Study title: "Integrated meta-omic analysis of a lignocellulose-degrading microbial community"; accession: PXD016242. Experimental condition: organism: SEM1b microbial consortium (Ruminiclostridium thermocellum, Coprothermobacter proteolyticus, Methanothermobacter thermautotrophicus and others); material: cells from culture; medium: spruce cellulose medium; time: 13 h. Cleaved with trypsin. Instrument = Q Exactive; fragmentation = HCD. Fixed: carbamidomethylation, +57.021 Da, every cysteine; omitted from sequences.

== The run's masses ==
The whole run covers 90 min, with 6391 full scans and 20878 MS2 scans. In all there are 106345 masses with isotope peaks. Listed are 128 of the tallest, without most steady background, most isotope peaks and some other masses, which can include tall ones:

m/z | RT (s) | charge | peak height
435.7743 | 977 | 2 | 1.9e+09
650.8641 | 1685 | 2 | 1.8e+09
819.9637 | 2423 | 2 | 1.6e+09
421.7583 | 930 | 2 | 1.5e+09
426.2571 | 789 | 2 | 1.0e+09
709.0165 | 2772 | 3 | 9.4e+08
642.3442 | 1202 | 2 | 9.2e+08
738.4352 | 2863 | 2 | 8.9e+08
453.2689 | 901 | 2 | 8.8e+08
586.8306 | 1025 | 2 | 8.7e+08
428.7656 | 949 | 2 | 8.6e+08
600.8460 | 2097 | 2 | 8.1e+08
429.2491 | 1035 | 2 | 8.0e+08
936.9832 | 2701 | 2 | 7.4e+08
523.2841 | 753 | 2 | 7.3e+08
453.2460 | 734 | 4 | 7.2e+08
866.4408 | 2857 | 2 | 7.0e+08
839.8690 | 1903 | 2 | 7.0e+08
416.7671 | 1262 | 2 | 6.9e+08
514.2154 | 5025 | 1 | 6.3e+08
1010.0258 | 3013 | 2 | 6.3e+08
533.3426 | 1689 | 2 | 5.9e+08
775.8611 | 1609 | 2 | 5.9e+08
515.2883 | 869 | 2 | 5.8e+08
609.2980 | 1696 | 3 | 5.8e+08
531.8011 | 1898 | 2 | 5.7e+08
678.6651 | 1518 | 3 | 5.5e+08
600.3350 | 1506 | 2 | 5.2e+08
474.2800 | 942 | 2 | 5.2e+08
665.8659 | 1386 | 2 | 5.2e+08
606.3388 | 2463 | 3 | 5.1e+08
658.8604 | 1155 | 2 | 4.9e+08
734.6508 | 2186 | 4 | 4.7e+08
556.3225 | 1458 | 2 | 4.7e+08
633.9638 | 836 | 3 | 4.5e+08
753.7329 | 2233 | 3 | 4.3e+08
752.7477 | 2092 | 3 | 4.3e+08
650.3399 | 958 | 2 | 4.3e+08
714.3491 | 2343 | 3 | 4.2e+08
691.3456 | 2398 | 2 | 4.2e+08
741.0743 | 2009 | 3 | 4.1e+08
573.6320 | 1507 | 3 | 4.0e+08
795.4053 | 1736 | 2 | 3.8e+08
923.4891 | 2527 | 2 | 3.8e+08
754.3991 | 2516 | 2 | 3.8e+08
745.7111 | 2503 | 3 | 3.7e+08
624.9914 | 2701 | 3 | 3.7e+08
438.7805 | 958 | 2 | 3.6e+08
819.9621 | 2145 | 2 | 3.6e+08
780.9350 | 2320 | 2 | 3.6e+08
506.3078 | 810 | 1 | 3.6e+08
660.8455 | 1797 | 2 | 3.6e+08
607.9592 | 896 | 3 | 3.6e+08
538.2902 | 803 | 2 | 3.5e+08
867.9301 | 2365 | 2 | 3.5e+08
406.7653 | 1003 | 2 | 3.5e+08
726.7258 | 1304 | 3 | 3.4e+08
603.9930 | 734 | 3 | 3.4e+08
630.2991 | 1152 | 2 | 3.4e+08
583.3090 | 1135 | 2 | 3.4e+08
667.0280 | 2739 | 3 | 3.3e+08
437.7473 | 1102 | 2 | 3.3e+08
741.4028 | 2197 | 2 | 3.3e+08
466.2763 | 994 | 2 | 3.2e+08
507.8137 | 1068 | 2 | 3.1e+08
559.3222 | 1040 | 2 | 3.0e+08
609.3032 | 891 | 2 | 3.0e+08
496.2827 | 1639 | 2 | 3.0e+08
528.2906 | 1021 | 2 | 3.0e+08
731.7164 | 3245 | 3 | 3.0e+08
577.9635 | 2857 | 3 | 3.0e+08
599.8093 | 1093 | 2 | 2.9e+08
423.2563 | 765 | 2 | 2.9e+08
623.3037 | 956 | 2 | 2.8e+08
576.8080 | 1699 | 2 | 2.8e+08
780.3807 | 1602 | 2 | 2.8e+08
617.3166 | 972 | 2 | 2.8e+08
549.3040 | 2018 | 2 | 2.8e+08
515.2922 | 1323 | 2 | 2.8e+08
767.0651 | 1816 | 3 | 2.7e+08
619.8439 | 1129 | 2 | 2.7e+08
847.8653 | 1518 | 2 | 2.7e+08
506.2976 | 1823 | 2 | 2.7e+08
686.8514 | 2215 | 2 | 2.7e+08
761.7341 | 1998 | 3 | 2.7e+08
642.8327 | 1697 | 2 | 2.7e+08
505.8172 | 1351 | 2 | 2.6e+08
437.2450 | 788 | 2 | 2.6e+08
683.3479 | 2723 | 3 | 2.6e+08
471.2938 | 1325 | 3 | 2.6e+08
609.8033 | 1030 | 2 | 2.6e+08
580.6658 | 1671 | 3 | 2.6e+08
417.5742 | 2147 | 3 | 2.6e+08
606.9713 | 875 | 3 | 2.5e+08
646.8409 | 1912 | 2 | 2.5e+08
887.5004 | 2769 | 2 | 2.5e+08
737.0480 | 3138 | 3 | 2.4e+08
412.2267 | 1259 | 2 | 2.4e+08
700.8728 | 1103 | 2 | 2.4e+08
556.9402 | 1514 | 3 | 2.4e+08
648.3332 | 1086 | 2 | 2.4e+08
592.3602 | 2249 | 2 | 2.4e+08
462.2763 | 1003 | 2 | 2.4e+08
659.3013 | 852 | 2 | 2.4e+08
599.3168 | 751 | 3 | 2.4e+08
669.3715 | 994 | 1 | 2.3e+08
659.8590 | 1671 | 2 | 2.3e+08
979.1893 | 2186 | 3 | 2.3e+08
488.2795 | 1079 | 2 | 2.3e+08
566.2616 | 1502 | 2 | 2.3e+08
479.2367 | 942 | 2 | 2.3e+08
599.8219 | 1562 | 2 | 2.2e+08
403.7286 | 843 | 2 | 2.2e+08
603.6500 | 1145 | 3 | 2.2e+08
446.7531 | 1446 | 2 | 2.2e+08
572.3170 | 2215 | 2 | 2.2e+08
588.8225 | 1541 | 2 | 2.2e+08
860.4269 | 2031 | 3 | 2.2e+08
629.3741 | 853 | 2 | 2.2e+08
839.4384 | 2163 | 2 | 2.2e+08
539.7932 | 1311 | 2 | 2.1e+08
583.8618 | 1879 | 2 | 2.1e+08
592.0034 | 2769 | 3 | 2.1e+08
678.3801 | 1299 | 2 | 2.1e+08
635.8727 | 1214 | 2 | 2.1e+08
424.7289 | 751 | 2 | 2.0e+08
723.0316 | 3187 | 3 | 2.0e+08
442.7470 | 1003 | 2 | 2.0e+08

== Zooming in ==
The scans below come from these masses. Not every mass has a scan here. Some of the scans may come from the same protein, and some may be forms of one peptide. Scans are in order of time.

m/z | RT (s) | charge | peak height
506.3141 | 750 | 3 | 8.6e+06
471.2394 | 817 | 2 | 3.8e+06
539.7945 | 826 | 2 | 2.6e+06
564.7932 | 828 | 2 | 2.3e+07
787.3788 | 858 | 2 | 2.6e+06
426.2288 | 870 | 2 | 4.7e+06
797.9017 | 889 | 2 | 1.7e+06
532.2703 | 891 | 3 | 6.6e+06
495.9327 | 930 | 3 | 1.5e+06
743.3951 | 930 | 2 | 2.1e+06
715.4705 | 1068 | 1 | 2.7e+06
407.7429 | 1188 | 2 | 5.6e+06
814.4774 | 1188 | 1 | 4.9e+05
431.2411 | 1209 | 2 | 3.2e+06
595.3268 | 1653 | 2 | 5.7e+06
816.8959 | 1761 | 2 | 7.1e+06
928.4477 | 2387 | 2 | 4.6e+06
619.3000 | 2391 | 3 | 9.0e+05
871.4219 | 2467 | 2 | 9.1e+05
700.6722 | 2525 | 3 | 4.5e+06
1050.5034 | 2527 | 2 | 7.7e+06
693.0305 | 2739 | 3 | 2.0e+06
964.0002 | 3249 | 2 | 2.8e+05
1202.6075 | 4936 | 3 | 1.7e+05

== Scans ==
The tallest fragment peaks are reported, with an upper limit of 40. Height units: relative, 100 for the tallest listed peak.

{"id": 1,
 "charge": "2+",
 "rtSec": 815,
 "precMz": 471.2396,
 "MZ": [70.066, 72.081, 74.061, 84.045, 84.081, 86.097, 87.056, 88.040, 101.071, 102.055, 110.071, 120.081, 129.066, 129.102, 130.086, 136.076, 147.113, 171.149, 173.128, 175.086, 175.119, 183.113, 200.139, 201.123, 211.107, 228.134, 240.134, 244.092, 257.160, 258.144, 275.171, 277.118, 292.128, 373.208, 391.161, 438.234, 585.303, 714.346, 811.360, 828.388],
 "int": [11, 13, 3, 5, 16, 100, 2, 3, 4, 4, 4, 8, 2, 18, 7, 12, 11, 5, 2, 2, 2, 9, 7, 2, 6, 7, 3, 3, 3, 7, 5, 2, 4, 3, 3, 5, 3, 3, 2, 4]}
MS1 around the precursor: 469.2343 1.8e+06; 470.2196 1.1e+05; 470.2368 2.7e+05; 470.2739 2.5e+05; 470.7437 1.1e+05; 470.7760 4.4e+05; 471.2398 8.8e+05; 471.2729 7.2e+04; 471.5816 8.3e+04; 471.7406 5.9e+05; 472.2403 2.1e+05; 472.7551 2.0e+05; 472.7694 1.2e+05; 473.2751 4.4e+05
Hits:
1) LNEFYQK, almost certain
Fragment annotation:
- 86.10: L/I immonium
- 129.10: y1-H2O
- 84.08: K-NH3 immonium
- 136.08: Y immonium
- 147.11: y1
- 120.08: F immonium
- 228.13: b2
- 130.09: y1-NH3
- 258.14: y2-NH3
- 200.14: a2
- 211.11: b2-NH3
- 84.05: E-H2O immonium
- 275.17: y2
- 438.23: y3
- 101.07: Q immonium
- 828.39: y6
- 102.06: E immonium
- 292.13: internal YQ
- 391.16: internal NEF
- 585.30: y4
- 714.35: y5
- 244.09: internal NE
- 257.16: y2-H2O
- 277.12: internal EF
- 811.36: y6-NH3
- 87.06: N immonium

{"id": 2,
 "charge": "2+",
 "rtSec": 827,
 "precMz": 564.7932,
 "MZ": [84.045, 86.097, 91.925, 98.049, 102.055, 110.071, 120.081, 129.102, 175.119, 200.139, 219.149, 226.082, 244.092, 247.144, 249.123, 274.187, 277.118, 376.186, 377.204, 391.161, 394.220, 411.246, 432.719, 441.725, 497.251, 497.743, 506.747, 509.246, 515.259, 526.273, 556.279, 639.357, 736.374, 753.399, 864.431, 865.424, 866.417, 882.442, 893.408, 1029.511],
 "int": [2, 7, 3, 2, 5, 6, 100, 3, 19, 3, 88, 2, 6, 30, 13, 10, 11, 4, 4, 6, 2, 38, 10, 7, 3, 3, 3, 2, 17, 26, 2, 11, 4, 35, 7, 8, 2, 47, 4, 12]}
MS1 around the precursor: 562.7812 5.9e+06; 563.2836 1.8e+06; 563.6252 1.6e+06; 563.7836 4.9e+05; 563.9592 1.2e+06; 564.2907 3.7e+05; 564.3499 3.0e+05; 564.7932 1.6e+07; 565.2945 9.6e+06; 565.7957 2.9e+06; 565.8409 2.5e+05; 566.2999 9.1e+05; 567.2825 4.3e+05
Hits:
1) IFDNIDHVR, almost certain
Fragment annotation:
- 120.08: F immonium
- 411.25: y3
- 753.40: y6
- 526.27: y4
- 175.12: y1
- 639.36: y5
- 274.19: y2
- 86.10: L/I immonium
- 110.07: H immonium
- 377.20: y6 2+
- 736.37: y6-NH3
- 376.19: b3
- 556.28: precursor-NH3 2+
- 394.22: y3-NH3
- 509.25: y4-NH3

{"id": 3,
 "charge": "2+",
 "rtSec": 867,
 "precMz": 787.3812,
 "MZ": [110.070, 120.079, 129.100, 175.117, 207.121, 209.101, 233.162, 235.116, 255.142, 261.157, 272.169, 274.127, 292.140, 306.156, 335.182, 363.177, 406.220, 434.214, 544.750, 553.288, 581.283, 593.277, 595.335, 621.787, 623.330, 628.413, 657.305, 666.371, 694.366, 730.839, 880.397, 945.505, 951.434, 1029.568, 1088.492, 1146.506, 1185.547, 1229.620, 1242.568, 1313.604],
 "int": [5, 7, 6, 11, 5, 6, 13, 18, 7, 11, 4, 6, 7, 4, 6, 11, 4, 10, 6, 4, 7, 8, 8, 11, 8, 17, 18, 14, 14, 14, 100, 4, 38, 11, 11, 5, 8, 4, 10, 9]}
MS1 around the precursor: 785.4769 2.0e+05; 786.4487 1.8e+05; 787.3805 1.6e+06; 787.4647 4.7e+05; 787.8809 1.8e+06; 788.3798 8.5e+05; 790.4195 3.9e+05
Hits:
1) IFAGPHAPYTCSPR, almost certain
Fragment annotation:
- 880.40: y7
- 951.43: y8
- 657.31: y12 2+
- 694.37: b7
- 730.84: y13 2+
- 666.37: a7
- 233.16: a2
- 261.16: b2
- 1088.49: y9
- 363.18: internal AGPH
- 175.12: y1
- 621.79: y11 2+
- 1242.57: y11
- 1313.60: y12
- 593.28: y10 2+
- 623.33: b6
- 1185.55: y10
- 595.34: a6
- 292.14: internal GPH
- 255.14: y2-NH3
- 120.08: F immonium
- 544.75: y9 2+
- 110.07: H immonium
- 272.17: y2
- 306.16: internal PHA

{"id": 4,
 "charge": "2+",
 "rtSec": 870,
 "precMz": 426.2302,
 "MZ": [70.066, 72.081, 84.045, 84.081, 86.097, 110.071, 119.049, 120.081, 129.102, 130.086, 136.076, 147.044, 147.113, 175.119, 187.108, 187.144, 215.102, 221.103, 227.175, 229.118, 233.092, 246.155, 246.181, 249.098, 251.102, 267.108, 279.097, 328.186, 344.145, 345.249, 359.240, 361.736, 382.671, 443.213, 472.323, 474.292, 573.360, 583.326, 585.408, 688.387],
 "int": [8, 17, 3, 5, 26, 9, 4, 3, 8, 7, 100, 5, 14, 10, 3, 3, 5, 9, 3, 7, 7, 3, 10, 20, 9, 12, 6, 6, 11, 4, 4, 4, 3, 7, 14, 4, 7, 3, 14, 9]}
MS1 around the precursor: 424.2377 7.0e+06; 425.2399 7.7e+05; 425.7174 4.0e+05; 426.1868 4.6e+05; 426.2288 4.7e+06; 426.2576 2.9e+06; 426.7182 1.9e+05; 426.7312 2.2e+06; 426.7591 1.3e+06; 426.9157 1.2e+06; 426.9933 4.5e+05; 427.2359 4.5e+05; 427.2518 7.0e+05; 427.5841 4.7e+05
Hits:
1) YDVEVVK, almost certain
Fragment annotation:
- 136.08: Y immonium
- 72.08: V immonium
- 147.11: y1
- 344.15: internal DVE
- 246.18: y2
- 251.10: a2
- 688.39: y6
- 129.10: y1-H2O
- 229.12: internal VE
- 573.36: y5
- 443.21: internal DVEV
- 130.09: y1-NH3
- 279.10: b2
- 328.19: internal VEV
- 84.08: K-NH3 immonium
- 215.10: internal DV
- 345.25: y3
- 474.29: y4
- 187.11: internal DV-CO
- 84.05: E-H2O immonium

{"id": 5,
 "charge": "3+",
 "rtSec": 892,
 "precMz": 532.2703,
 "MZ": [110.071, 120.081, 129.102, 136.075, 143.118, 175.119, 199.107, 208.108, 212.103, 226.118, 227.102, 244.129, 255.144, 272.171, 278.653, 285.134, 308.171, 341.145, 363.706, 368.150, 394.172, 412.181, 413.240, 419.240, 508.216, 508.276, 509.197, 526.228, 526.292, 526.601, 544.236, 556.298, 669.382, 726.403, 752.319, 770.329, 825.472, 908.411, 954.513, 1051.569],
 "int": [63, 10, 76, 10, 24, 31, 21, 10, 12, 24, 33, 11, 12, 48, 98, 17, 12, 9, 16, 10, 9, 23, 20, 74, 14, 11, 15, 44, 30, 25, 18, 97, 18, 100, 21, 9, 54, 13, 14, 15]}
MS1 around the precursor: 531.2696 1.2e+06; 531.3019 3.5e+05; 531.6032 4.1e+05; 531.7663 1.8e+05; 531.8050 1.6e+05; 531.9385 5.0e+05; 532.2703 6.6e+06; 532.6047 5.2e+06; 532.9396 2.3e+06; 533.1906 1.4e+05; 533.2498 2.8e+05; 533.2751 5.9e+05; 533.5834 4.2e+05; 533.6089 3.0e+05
Hits:
1) EGDKNPEVGIHFPR, almost certain
Fragment annotation:
- 726.40: y6
- 278.65: y4 2+
- 556.30: y4
- 419.24: y3
- 110.07: H immonium
- 825.47: y7
- 272.17: y2
- 526.23: b5-H2O
- 227.10: internal PE
- 175.12: y1
- 526.29: y9 2+
- 412.18: b4-H2O
- 199.11: internal PE-CO
- 752.32: b7-H2O
- 413.24: y7 2+
- 669.38: y5
- 544.24: b5
- 285.13: internal HF
- 363.71: y6 2+
- 1051.57: y9
- 954.51: y8
- 908.41: b9-H2O
- 255.14: y2-NH3
- 308.17: internal GIH
- 212.10: internal NP
- 244.13: internal DK
- 120.08: F immonium
- 770.33: b7
- 341.15: internal NPE

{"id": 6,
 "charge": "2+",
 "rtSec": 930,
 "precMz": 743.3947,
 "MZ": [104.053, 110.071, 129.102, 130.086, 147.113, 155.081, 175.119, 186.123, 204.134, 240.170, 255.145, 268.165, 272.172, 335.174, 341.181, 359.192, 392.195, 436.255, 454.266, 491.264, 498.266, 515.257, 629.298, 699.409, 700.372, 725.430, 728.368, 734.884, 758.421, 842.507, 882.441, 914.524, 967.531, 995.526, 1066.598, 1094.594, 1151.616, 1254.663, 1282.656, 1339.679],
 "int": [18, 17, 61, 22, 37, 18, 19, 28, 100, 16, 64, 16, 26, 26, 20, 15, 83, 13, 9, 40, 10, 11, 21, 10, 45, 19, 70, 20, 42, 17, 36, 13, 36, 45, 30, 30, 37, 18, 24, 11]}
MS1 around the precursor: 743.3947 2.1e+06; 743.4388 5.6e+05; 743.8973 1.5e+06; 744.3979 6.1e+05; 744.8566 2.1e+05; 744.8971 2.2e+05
Hits:
1) RAGTENVPGIVGMGK, almost certain
Fragment annotation:
- 204.13: y2
- 392.20: y4
- 728.37: b7
- 129.10: y1-H2O
- 700.37: a7
- 995.53: b10
- 758.42: y8
- 491.26: y5
- 147.11: y1
- 1151.62: b12
- 882.44: b9
- 967.53: a10
- 1066.60: a11
- 1094.59: b11
- 186.12: y2-H2O
- 335.17: y3
- 1282.66: b13
- 130.09: y1-NH3
- 629.30: b6
- 734.88: precursor-NH3 2+
- 1254.66: a13
- 104.05: M immonium
- 155.08: internal PG
- 268.17: internal PGI
- 1339.68: b14
- 515.26: b5
- 498.27: b10 2+

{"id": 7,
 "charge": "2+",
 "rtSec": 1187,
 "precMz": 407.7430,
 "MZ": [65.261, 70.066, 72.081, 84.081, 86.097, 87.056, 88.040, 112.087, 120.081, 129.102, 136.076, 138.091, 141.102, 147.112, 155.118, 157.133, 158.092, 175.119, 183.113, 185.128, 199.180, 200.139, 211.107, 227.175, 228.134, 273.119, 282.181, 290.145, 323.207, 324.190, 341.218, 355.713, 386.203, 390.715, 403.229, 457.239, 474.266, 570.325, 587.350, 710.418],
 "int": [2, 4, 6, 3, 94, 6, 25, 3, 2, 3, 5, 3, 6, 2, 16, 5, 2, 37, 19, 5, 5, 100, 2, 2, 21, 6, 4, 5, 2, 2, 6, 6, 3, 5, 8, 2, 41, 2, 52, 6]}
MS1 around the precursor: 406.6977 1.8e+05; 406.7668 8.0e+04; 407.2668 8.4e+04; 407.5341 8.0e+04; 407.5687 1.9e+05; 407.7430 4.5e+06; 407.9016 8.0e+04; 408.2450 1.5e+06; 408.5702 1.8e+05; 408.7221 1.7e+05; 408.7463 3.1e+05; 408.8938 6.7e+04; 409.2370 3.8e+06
Hits:
1) NLLALDR, almost certain
Fragment annotation:
- 200.14: a2
- 86.10: L/I immonium
- 587.35: y5
- 474.27: y4
- 175.12: y1
- 88.04: D immonium
- 228.13: b2
- 403.23: y3
- 273.12: y2-NH3
- 87.06: a1
- 341.22: b3
- 199.18: internal LL-CO
- 185.13: internal LA
- 290.15: y2
- 157.13: internal LA-CO
- 386.20: y3-NH3
- 112.09: R-NH3 immonium
- 158.09: y1-NH3
- 323.21: b3-H2O
- 324.19: b3-NH3
- 457.24: y4-NH3
- 211.11: b2-NH3
- 570.33: y5-NH3
- 227.18: internal LL

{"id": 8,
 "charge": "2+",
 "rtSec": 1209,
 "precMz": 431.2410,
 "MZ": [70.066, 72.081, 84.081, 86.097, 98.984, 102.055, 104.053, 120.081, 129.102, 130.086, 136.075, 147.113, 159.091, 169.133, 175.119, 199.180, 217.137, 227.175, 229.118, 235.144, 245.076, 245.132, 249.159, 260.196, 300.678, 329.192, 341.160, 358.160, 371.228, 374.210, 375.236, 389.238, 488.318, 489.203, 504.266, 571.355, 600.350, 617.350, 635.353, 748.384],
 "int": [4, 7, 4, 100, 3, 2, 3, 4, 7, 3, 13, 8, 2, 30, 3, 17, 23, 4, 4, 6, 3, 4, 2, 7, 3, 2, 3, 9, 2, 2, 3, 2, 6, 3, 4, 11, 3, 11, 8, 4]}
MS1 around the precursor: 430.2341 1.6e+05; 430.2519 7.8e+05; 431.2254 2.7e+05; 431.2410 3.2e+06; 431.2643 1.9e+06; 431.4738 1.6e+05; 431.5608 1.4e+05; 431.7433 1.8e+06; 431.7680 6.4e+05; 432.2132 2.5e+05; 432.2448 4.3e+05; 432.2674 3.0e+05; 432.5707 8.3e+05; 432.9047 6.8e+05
Hits:
1) LMIDEIK, highly likely
Fragment annotation:
- 86.10: L/I immonium
- 217.14: a2
- 617.35: y5
- 358.16: internal IDE
- 147.11: y1
- 129.10: y1-H2O
- 260.20: y2
- 229.12: internal ID
- 748.38: y6
- 504.27: y4
- 84.08: K-NH3 immonium
- 245.13: b2
- 245.08: internal DE
- 104.05: M immonium
- 130.09: y1-NH3
- 489.20: internal MIDE
- 389.24: y3
- 371.23: y3-H2O
- 102.06: E immonium
Probable co-eluting peptide: IIM(+15.99)ILSR (2+), giving y1 175.12, b2 227.18, b3 374.21, y3 375.24, y4 488.32, y5 635.35

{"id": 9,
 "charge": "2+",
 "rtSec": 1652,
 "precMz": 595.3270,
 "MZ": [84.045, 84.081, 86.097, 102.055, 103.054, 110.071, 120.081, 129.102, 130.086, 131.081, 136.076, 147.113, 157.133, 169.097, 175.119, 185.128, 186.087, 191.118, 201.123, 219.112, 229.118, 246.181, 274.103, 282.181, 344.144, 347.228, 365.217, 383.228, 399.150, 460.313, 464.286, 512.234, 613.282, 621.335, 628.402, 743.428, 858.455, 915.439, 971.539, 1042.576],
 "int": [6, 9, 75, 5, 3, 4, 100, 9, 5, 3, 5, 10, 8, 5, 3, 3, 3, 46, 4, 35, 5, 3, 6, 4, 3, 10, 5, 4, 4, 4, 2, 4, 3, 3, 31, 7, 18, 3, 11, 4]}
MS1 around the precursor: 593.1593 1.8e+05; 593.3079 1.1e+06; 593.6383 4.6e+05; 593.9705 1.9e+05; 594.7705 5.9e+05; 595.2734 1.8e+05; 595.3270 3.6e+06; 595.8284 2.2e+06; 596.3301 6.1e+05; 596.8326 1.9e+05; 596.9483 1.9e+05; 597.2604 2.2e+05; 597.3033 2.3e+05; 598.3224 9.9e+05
Hits:
1) FAIDNIDIIR, about even
Fragment annotation:
- 120.08: F immonium
- 86.10: L/I immonium
- 191.12: a2
- 219.11: b2
- 858.46: y7
- 971.54: y8
- 743.43: y6
- 1042.58: y9
- 175.12: y1

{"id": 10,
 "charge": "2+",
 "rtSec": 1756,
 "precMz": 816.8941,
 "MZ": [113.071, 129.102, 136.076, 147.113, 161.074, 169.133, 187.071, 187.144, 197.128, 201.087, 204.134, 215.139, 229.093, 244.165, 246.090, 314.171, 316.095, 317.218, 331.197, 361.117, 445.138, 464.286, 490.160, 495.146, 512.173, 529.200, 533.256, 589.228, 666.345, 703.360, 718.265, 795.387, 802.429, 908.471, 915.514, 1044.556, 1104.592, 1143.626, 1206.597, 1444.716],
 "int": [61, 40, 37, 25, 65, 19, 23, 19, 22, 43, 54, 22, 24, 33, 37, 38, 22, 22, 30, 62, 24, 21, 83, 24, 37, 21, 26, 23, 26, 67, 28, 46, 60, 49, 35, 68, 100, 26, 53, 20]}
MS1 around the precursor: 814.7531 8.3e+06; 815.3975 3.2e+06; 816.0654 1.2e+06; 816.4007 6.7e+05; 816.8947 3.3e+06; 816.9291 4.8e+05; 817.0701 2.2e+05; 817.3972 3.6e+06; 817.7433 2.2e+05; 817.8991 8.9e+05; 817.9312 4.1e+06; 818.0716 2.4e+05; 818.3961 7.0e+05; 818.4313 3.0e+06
Hits:
1) DANNNPVIESDFIGK, almost certain
Fragment annotation:
- 1104.59: y10
- 204.13: y2
- 908.47: y8
- 795.39: y7
- 129.10: y1-H2O
- 512.17: b5-NH3
- 666.35: y6
- 147.11: y1
- 187.07: b2
- 317.22: y3
- 529.20: b5
- 464.29: y4

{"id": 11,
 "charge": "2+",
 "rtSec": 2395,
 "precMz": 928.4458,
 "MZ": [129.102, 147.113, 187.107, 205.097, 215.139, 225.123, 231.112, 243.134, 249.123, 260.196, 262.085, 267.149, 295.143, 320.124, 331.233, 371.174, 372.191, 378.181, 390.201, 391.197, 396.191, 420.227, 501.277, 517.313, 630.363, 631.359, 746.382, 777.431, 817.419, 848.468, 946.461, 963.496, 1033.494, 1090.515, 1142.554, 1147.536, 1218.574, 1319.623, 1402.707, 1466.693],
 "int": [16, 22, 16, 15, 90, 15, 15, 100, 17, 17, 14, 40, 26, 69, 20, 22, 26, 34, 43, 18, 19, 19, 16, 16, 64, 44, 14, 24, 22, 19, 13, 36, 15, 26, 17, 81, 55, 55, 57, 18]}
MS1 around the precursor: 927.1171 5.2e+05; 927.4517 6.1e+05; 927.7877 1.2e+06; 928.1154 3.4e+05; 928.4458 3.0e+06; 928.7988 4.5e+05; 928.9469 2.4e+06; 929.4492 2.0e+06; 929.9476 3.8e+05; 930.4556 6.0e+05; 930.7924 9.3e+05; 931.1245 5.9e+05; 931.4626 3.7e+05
Hits:
1) EIFFTAGGSEADNWALK, almost certain
Fragment annotation:
- 243.13: b2
- 215.14: a2
- 1147.54: y11
- 1218.57: y12
- 1319.62: y13
- 631.36: y5
- 390.20: b3
- 267.15: internal FF-CO
- 378.18: internal FFT-H2O
- 372.19: b3-H2O
- 295.14: internal FF
- 1090.52: y10
- 147.11: y1
- 817.42: y7
- 331.23: y3
- 396.19: internal FFT
- 1466.69: y14
- 249.12: internal FT
- 260.20: y2
- 517.31: y4
- 129.10: y1-H2O
- 1033.49: y9
- 225.12: b2-H2O
- 231.11: internal FT-H2O
- 746.38: y6
- 946.46: y8

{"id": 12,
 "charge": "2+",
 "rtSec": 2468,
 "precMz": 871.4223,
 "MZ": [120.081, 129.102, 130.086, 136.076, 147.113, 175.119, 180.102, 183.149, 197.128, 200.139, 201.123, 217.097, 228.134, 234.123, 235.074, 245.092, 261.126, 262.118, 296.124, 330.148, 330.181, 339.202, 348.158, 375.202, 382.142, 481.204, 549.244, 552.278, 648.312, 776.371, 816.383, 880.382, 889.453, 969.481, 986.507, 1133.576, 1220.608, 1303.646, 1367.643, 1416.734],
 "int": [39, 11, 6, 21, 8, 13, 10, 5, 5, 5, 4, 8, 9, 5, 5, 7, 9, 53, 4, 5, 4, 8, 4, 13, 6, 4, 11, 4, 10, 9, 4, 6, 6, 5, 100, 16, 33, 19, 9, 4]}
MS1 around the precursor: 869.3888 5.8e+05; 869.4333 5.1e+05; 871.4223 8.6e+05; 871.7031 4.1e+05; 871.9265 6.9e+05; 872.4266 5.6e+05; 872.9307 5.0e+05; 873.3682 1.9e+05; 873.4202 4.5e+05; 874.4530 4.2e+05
Hits:
1) FNIM(+15.99)SFPLQVNMER, almost certain
Fragment annotation:
- 986.51: y8
- 262.12: b2
- 120.08: F immonium
- 1220.61: y10
- 1303.65: y11-CH4SO
- 1133.58: y9
- 175.12: y1
- 375.20: b3
- 549.24: y4
- 648.31: y5
- 228.13: internal NI
- 776.37: y6
- 1367.64: y11
- 261.13: internal IM(+15.99)
- 339.20: internal PLQ
- 245.09: b2-NH3
- 889.45: y7
- 382.14: internal M(+15.99)SF
- 330.15: internal IM(+15.99)S-H2O
- 200.14: internal NI-CO
- 235.07: internal M(+15.99)S
- 234.12: a2
- 969.48: y8-NH3
- 348.16: internal IM(+15.99)S
- 1416.73: y12-CH4SO

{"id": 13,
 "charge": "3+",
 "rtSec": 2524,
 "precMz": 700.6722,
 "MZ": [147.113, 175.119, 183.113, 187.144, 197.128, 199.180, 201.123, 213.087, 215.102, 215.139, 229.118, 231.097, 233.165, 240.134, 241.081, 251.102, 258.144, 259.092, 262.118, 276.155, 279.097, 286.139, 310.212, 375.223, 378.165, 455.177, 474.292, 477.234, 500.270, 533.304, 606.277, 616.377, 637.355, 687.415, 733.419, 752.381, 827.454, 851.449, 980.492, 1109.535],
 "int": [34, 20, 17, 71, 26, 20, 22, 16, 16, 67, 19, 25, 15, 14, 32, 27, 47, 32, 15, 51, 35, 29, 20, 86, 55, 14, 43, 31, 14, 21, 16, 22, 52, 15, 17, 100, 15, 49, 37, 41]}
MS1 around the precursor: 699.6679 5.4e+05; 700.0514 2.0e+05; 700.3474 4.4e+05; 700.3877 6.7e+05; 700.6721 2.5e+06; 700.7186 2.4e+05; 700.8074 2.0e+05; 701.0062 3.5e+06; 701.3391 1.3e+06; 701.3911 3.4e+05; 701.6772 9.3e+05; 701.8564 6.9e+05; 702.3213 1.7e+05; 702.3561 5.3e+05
Hits:
1) LSLGEFNTEEEVDYVVEK, almost certain
Fragment annotation:
- 752.38: y6
- 375.22: y3
- 378.17: internal VDY
- 637.36: y5
- 276.16: y2
- 851.45: y7
- 258.14: y2-H2O
- 474.29: y4
- 1109.54: y9
- 980.49: y8
- 279.10: internal DY
- 147.11: y1
- 241.08: internal EE-H2O
- 259.09: internal EE
- 477.23: internal VDYV
- 251.10: internal DY-CO
- 231.10: internal TE
- 201.12: b2
- 229.12: internal EV
- 183.11: b2-H2O
- 213.09: internal TE-H2O
- 215.10: internal VD
- 262.12: internal FN
- 500.27: b5

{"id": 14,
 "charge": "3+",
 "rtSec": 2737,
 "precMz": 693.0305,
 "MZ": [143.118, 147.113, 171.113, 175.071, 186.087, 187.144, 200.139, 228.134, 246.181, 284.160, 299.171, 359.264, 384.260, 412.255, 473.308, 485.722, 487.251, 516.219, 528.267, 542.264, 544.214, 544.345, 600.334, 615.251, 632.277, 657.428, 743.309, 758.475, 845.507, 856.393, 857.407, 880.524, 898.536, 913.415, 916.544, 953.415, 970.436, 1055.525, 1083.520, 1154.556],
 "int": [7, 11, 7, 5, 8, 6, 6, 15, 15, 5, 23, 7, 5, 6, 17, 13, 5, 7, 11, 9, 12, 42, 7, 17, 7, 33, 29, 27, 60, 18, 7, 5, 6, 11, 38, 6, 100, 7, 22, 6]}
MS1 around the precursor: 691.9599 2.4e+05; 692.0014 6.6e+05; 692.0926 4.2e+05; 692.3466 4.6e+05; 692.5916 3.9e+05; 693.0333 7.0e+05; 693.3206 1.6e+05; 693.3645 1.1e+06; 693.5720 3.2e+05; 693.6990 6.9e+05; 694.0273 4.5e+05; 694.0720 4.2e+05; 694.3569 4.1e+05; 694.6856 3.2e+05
Hits: unidentified

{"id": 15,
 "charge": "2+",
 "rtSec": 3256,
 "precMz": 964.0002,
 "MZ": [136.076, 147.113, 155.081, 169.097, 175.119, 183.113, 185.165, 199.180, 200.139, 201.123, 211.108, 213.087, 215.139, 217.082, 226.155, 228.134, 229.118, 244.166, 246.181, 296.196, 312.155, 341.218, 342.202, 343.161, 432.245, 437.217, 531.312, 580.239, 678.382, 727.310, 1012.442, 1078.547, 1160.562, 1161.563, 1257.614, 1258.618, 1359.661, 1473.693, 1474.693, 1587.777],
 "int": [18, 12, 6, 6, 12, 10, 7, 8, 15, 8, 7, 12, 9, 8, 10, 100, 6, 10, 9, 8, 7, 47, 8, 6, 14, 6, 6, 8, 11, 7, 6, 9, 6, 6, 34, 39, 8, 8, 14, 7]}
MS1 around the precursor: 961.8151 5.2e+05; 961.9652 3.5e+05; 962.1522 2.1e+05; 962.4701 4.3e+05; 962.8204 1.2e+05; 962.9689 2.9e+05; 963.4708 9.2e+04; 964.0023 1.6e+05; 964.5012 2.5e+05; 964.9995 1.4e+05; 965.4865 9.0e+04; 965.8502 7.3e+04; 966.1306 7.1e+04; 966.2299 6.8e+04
Hits:
1) INIIDTPGYFDFVGEVK, almost certain
Fragment annotation:
- 228.13: b2
- 341.22: b3
- 1258.62: y11 isotope
- 1257.61: y11
- 136.08: Y immonium
- 200.14: a2
- 1474.69: y13 isotope
- 432.25: y4
- 147.11: y1
- 678.38: y6
- 246.18: y2
- 1473.69: y13
- 201.12: internal ID-CO
- 342.20: internal IID
- 580.24: internal PGYFD
- 217.08: internal DT
- 211.11: b2-NH3
- 727.31: internal PGYFDF
- 531.31: y5
- 229.12: internal ID
- 1161.56: y10 isotope
- 155.08: internal PG
- 1160.56: y10

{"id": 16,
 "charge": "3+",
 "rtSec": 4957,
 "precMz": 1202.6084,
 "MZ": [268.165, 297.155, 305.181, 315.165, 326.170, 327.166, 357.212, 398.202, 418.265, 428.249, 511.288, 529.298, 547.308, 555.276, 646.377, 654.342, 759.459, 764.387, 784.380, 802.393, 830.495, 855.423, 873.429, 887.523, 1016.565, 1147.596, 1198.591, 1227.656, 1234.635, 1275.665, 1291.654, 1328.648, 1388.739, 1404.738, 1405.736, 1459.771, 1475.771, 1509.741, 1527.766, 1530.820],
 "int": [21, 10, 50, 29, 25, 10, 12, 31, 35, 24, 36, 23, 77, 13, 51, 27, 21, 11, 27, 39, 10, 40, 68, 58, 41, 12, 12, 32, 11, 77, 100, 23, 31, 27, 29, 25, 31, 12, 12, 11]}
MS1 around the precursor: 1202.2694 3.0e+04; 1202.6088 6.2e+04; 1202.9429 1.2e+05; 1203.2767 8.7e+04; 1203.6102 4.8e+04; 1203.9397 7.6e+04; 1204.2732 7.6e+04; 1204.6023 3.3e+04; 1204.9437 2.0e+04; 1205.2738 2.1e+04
Hits: unassigned

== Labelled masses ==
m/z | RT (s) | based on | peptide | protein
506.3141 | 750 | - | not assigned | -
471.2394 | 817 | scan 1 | LNEFYQK | Lipoprotein (A3DEF1)
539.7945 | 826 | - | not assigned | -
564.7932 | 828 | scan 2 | IFDNIDHVR | iscS
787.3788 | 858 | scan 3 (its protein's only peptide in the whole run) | IFAGPHAPYTCSPR | mtaD (rests on one peptide)
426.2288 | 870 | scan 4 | YDVEVVK | Lipoprotein (A3DEF1)
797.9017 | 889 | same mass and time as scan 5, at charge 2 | EGDKNPEVGIHFPR | Lipoprotein (A3DEF1)
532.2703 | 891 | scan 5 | EGDKNPEVGIHFPR | Lipoprotein (A3DEF1)
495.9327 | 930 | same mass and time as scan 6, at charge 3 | RAGTENVPGIVGMGK | iscS
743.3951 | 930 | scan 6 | RAGTENVPGIVGMGK | iscS
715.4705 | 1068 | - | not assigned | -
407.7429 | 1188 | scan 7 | NLLALDR | Lipoprotein (A3DEF1)
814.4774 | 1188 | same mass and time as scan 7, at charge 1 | NLLALDR | Lipoprotein (A3DEF1)
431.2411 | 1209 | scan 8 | LMIDEIK | Lipoprotein (A3DEF1)
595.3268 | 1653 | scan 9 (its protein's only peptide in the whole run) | FAIDNIDIIR (uncertain) | Radical SAM protein (A0A7J4MWF9), if the peptide is right (rests on one peptide)
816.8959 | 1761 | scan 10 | DANNNPVIESDFIGK | Lipoprotein (A3DEF1)
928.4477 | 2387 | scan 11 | EIFFTAGGSEADNWALK | iscS
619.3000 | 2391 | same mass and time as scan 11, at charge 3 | EIFFTAGGSEADNWALK | iscS
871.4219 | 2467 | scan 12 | FNIM(+15.99)SFPLQVNMER | Lipoprotein (A3DEF1)
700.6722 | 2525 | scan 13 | LSLGEFNTEEEVDYVVEK | iscS
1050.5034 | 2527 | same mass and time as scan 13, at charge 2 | LSLGEFNTEEEVDYVVEK | iscS
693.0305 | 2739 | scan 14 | not assigned | -
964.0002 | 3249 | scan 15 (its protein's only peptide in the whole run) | INIIDTPGYFDFVGEVK | fusA (rests on one peptide)
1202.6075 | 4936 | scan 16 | not assigned | -

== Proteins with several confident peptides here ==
- Scans 1, 4, 5, 7, 8, 10 and 12: 7 peptides of Lipoprotein (Cthe_1098, A3DEF1, Acetivibrio thermocellus). These scans cover residues 96-109, 126-140, 202-208, 269-275, 320-333 and 391-404 of its 429 residues.
- Scans 2, 6, 11 and 13: 4 peptides of Cysteine desulfurase IscS (iscS, A0A1H2SK07, Tepidimicrobium xylanilyticum). These scans cover residues 65-81, 235-249, 276-284 and 353-370 of its 392 residues.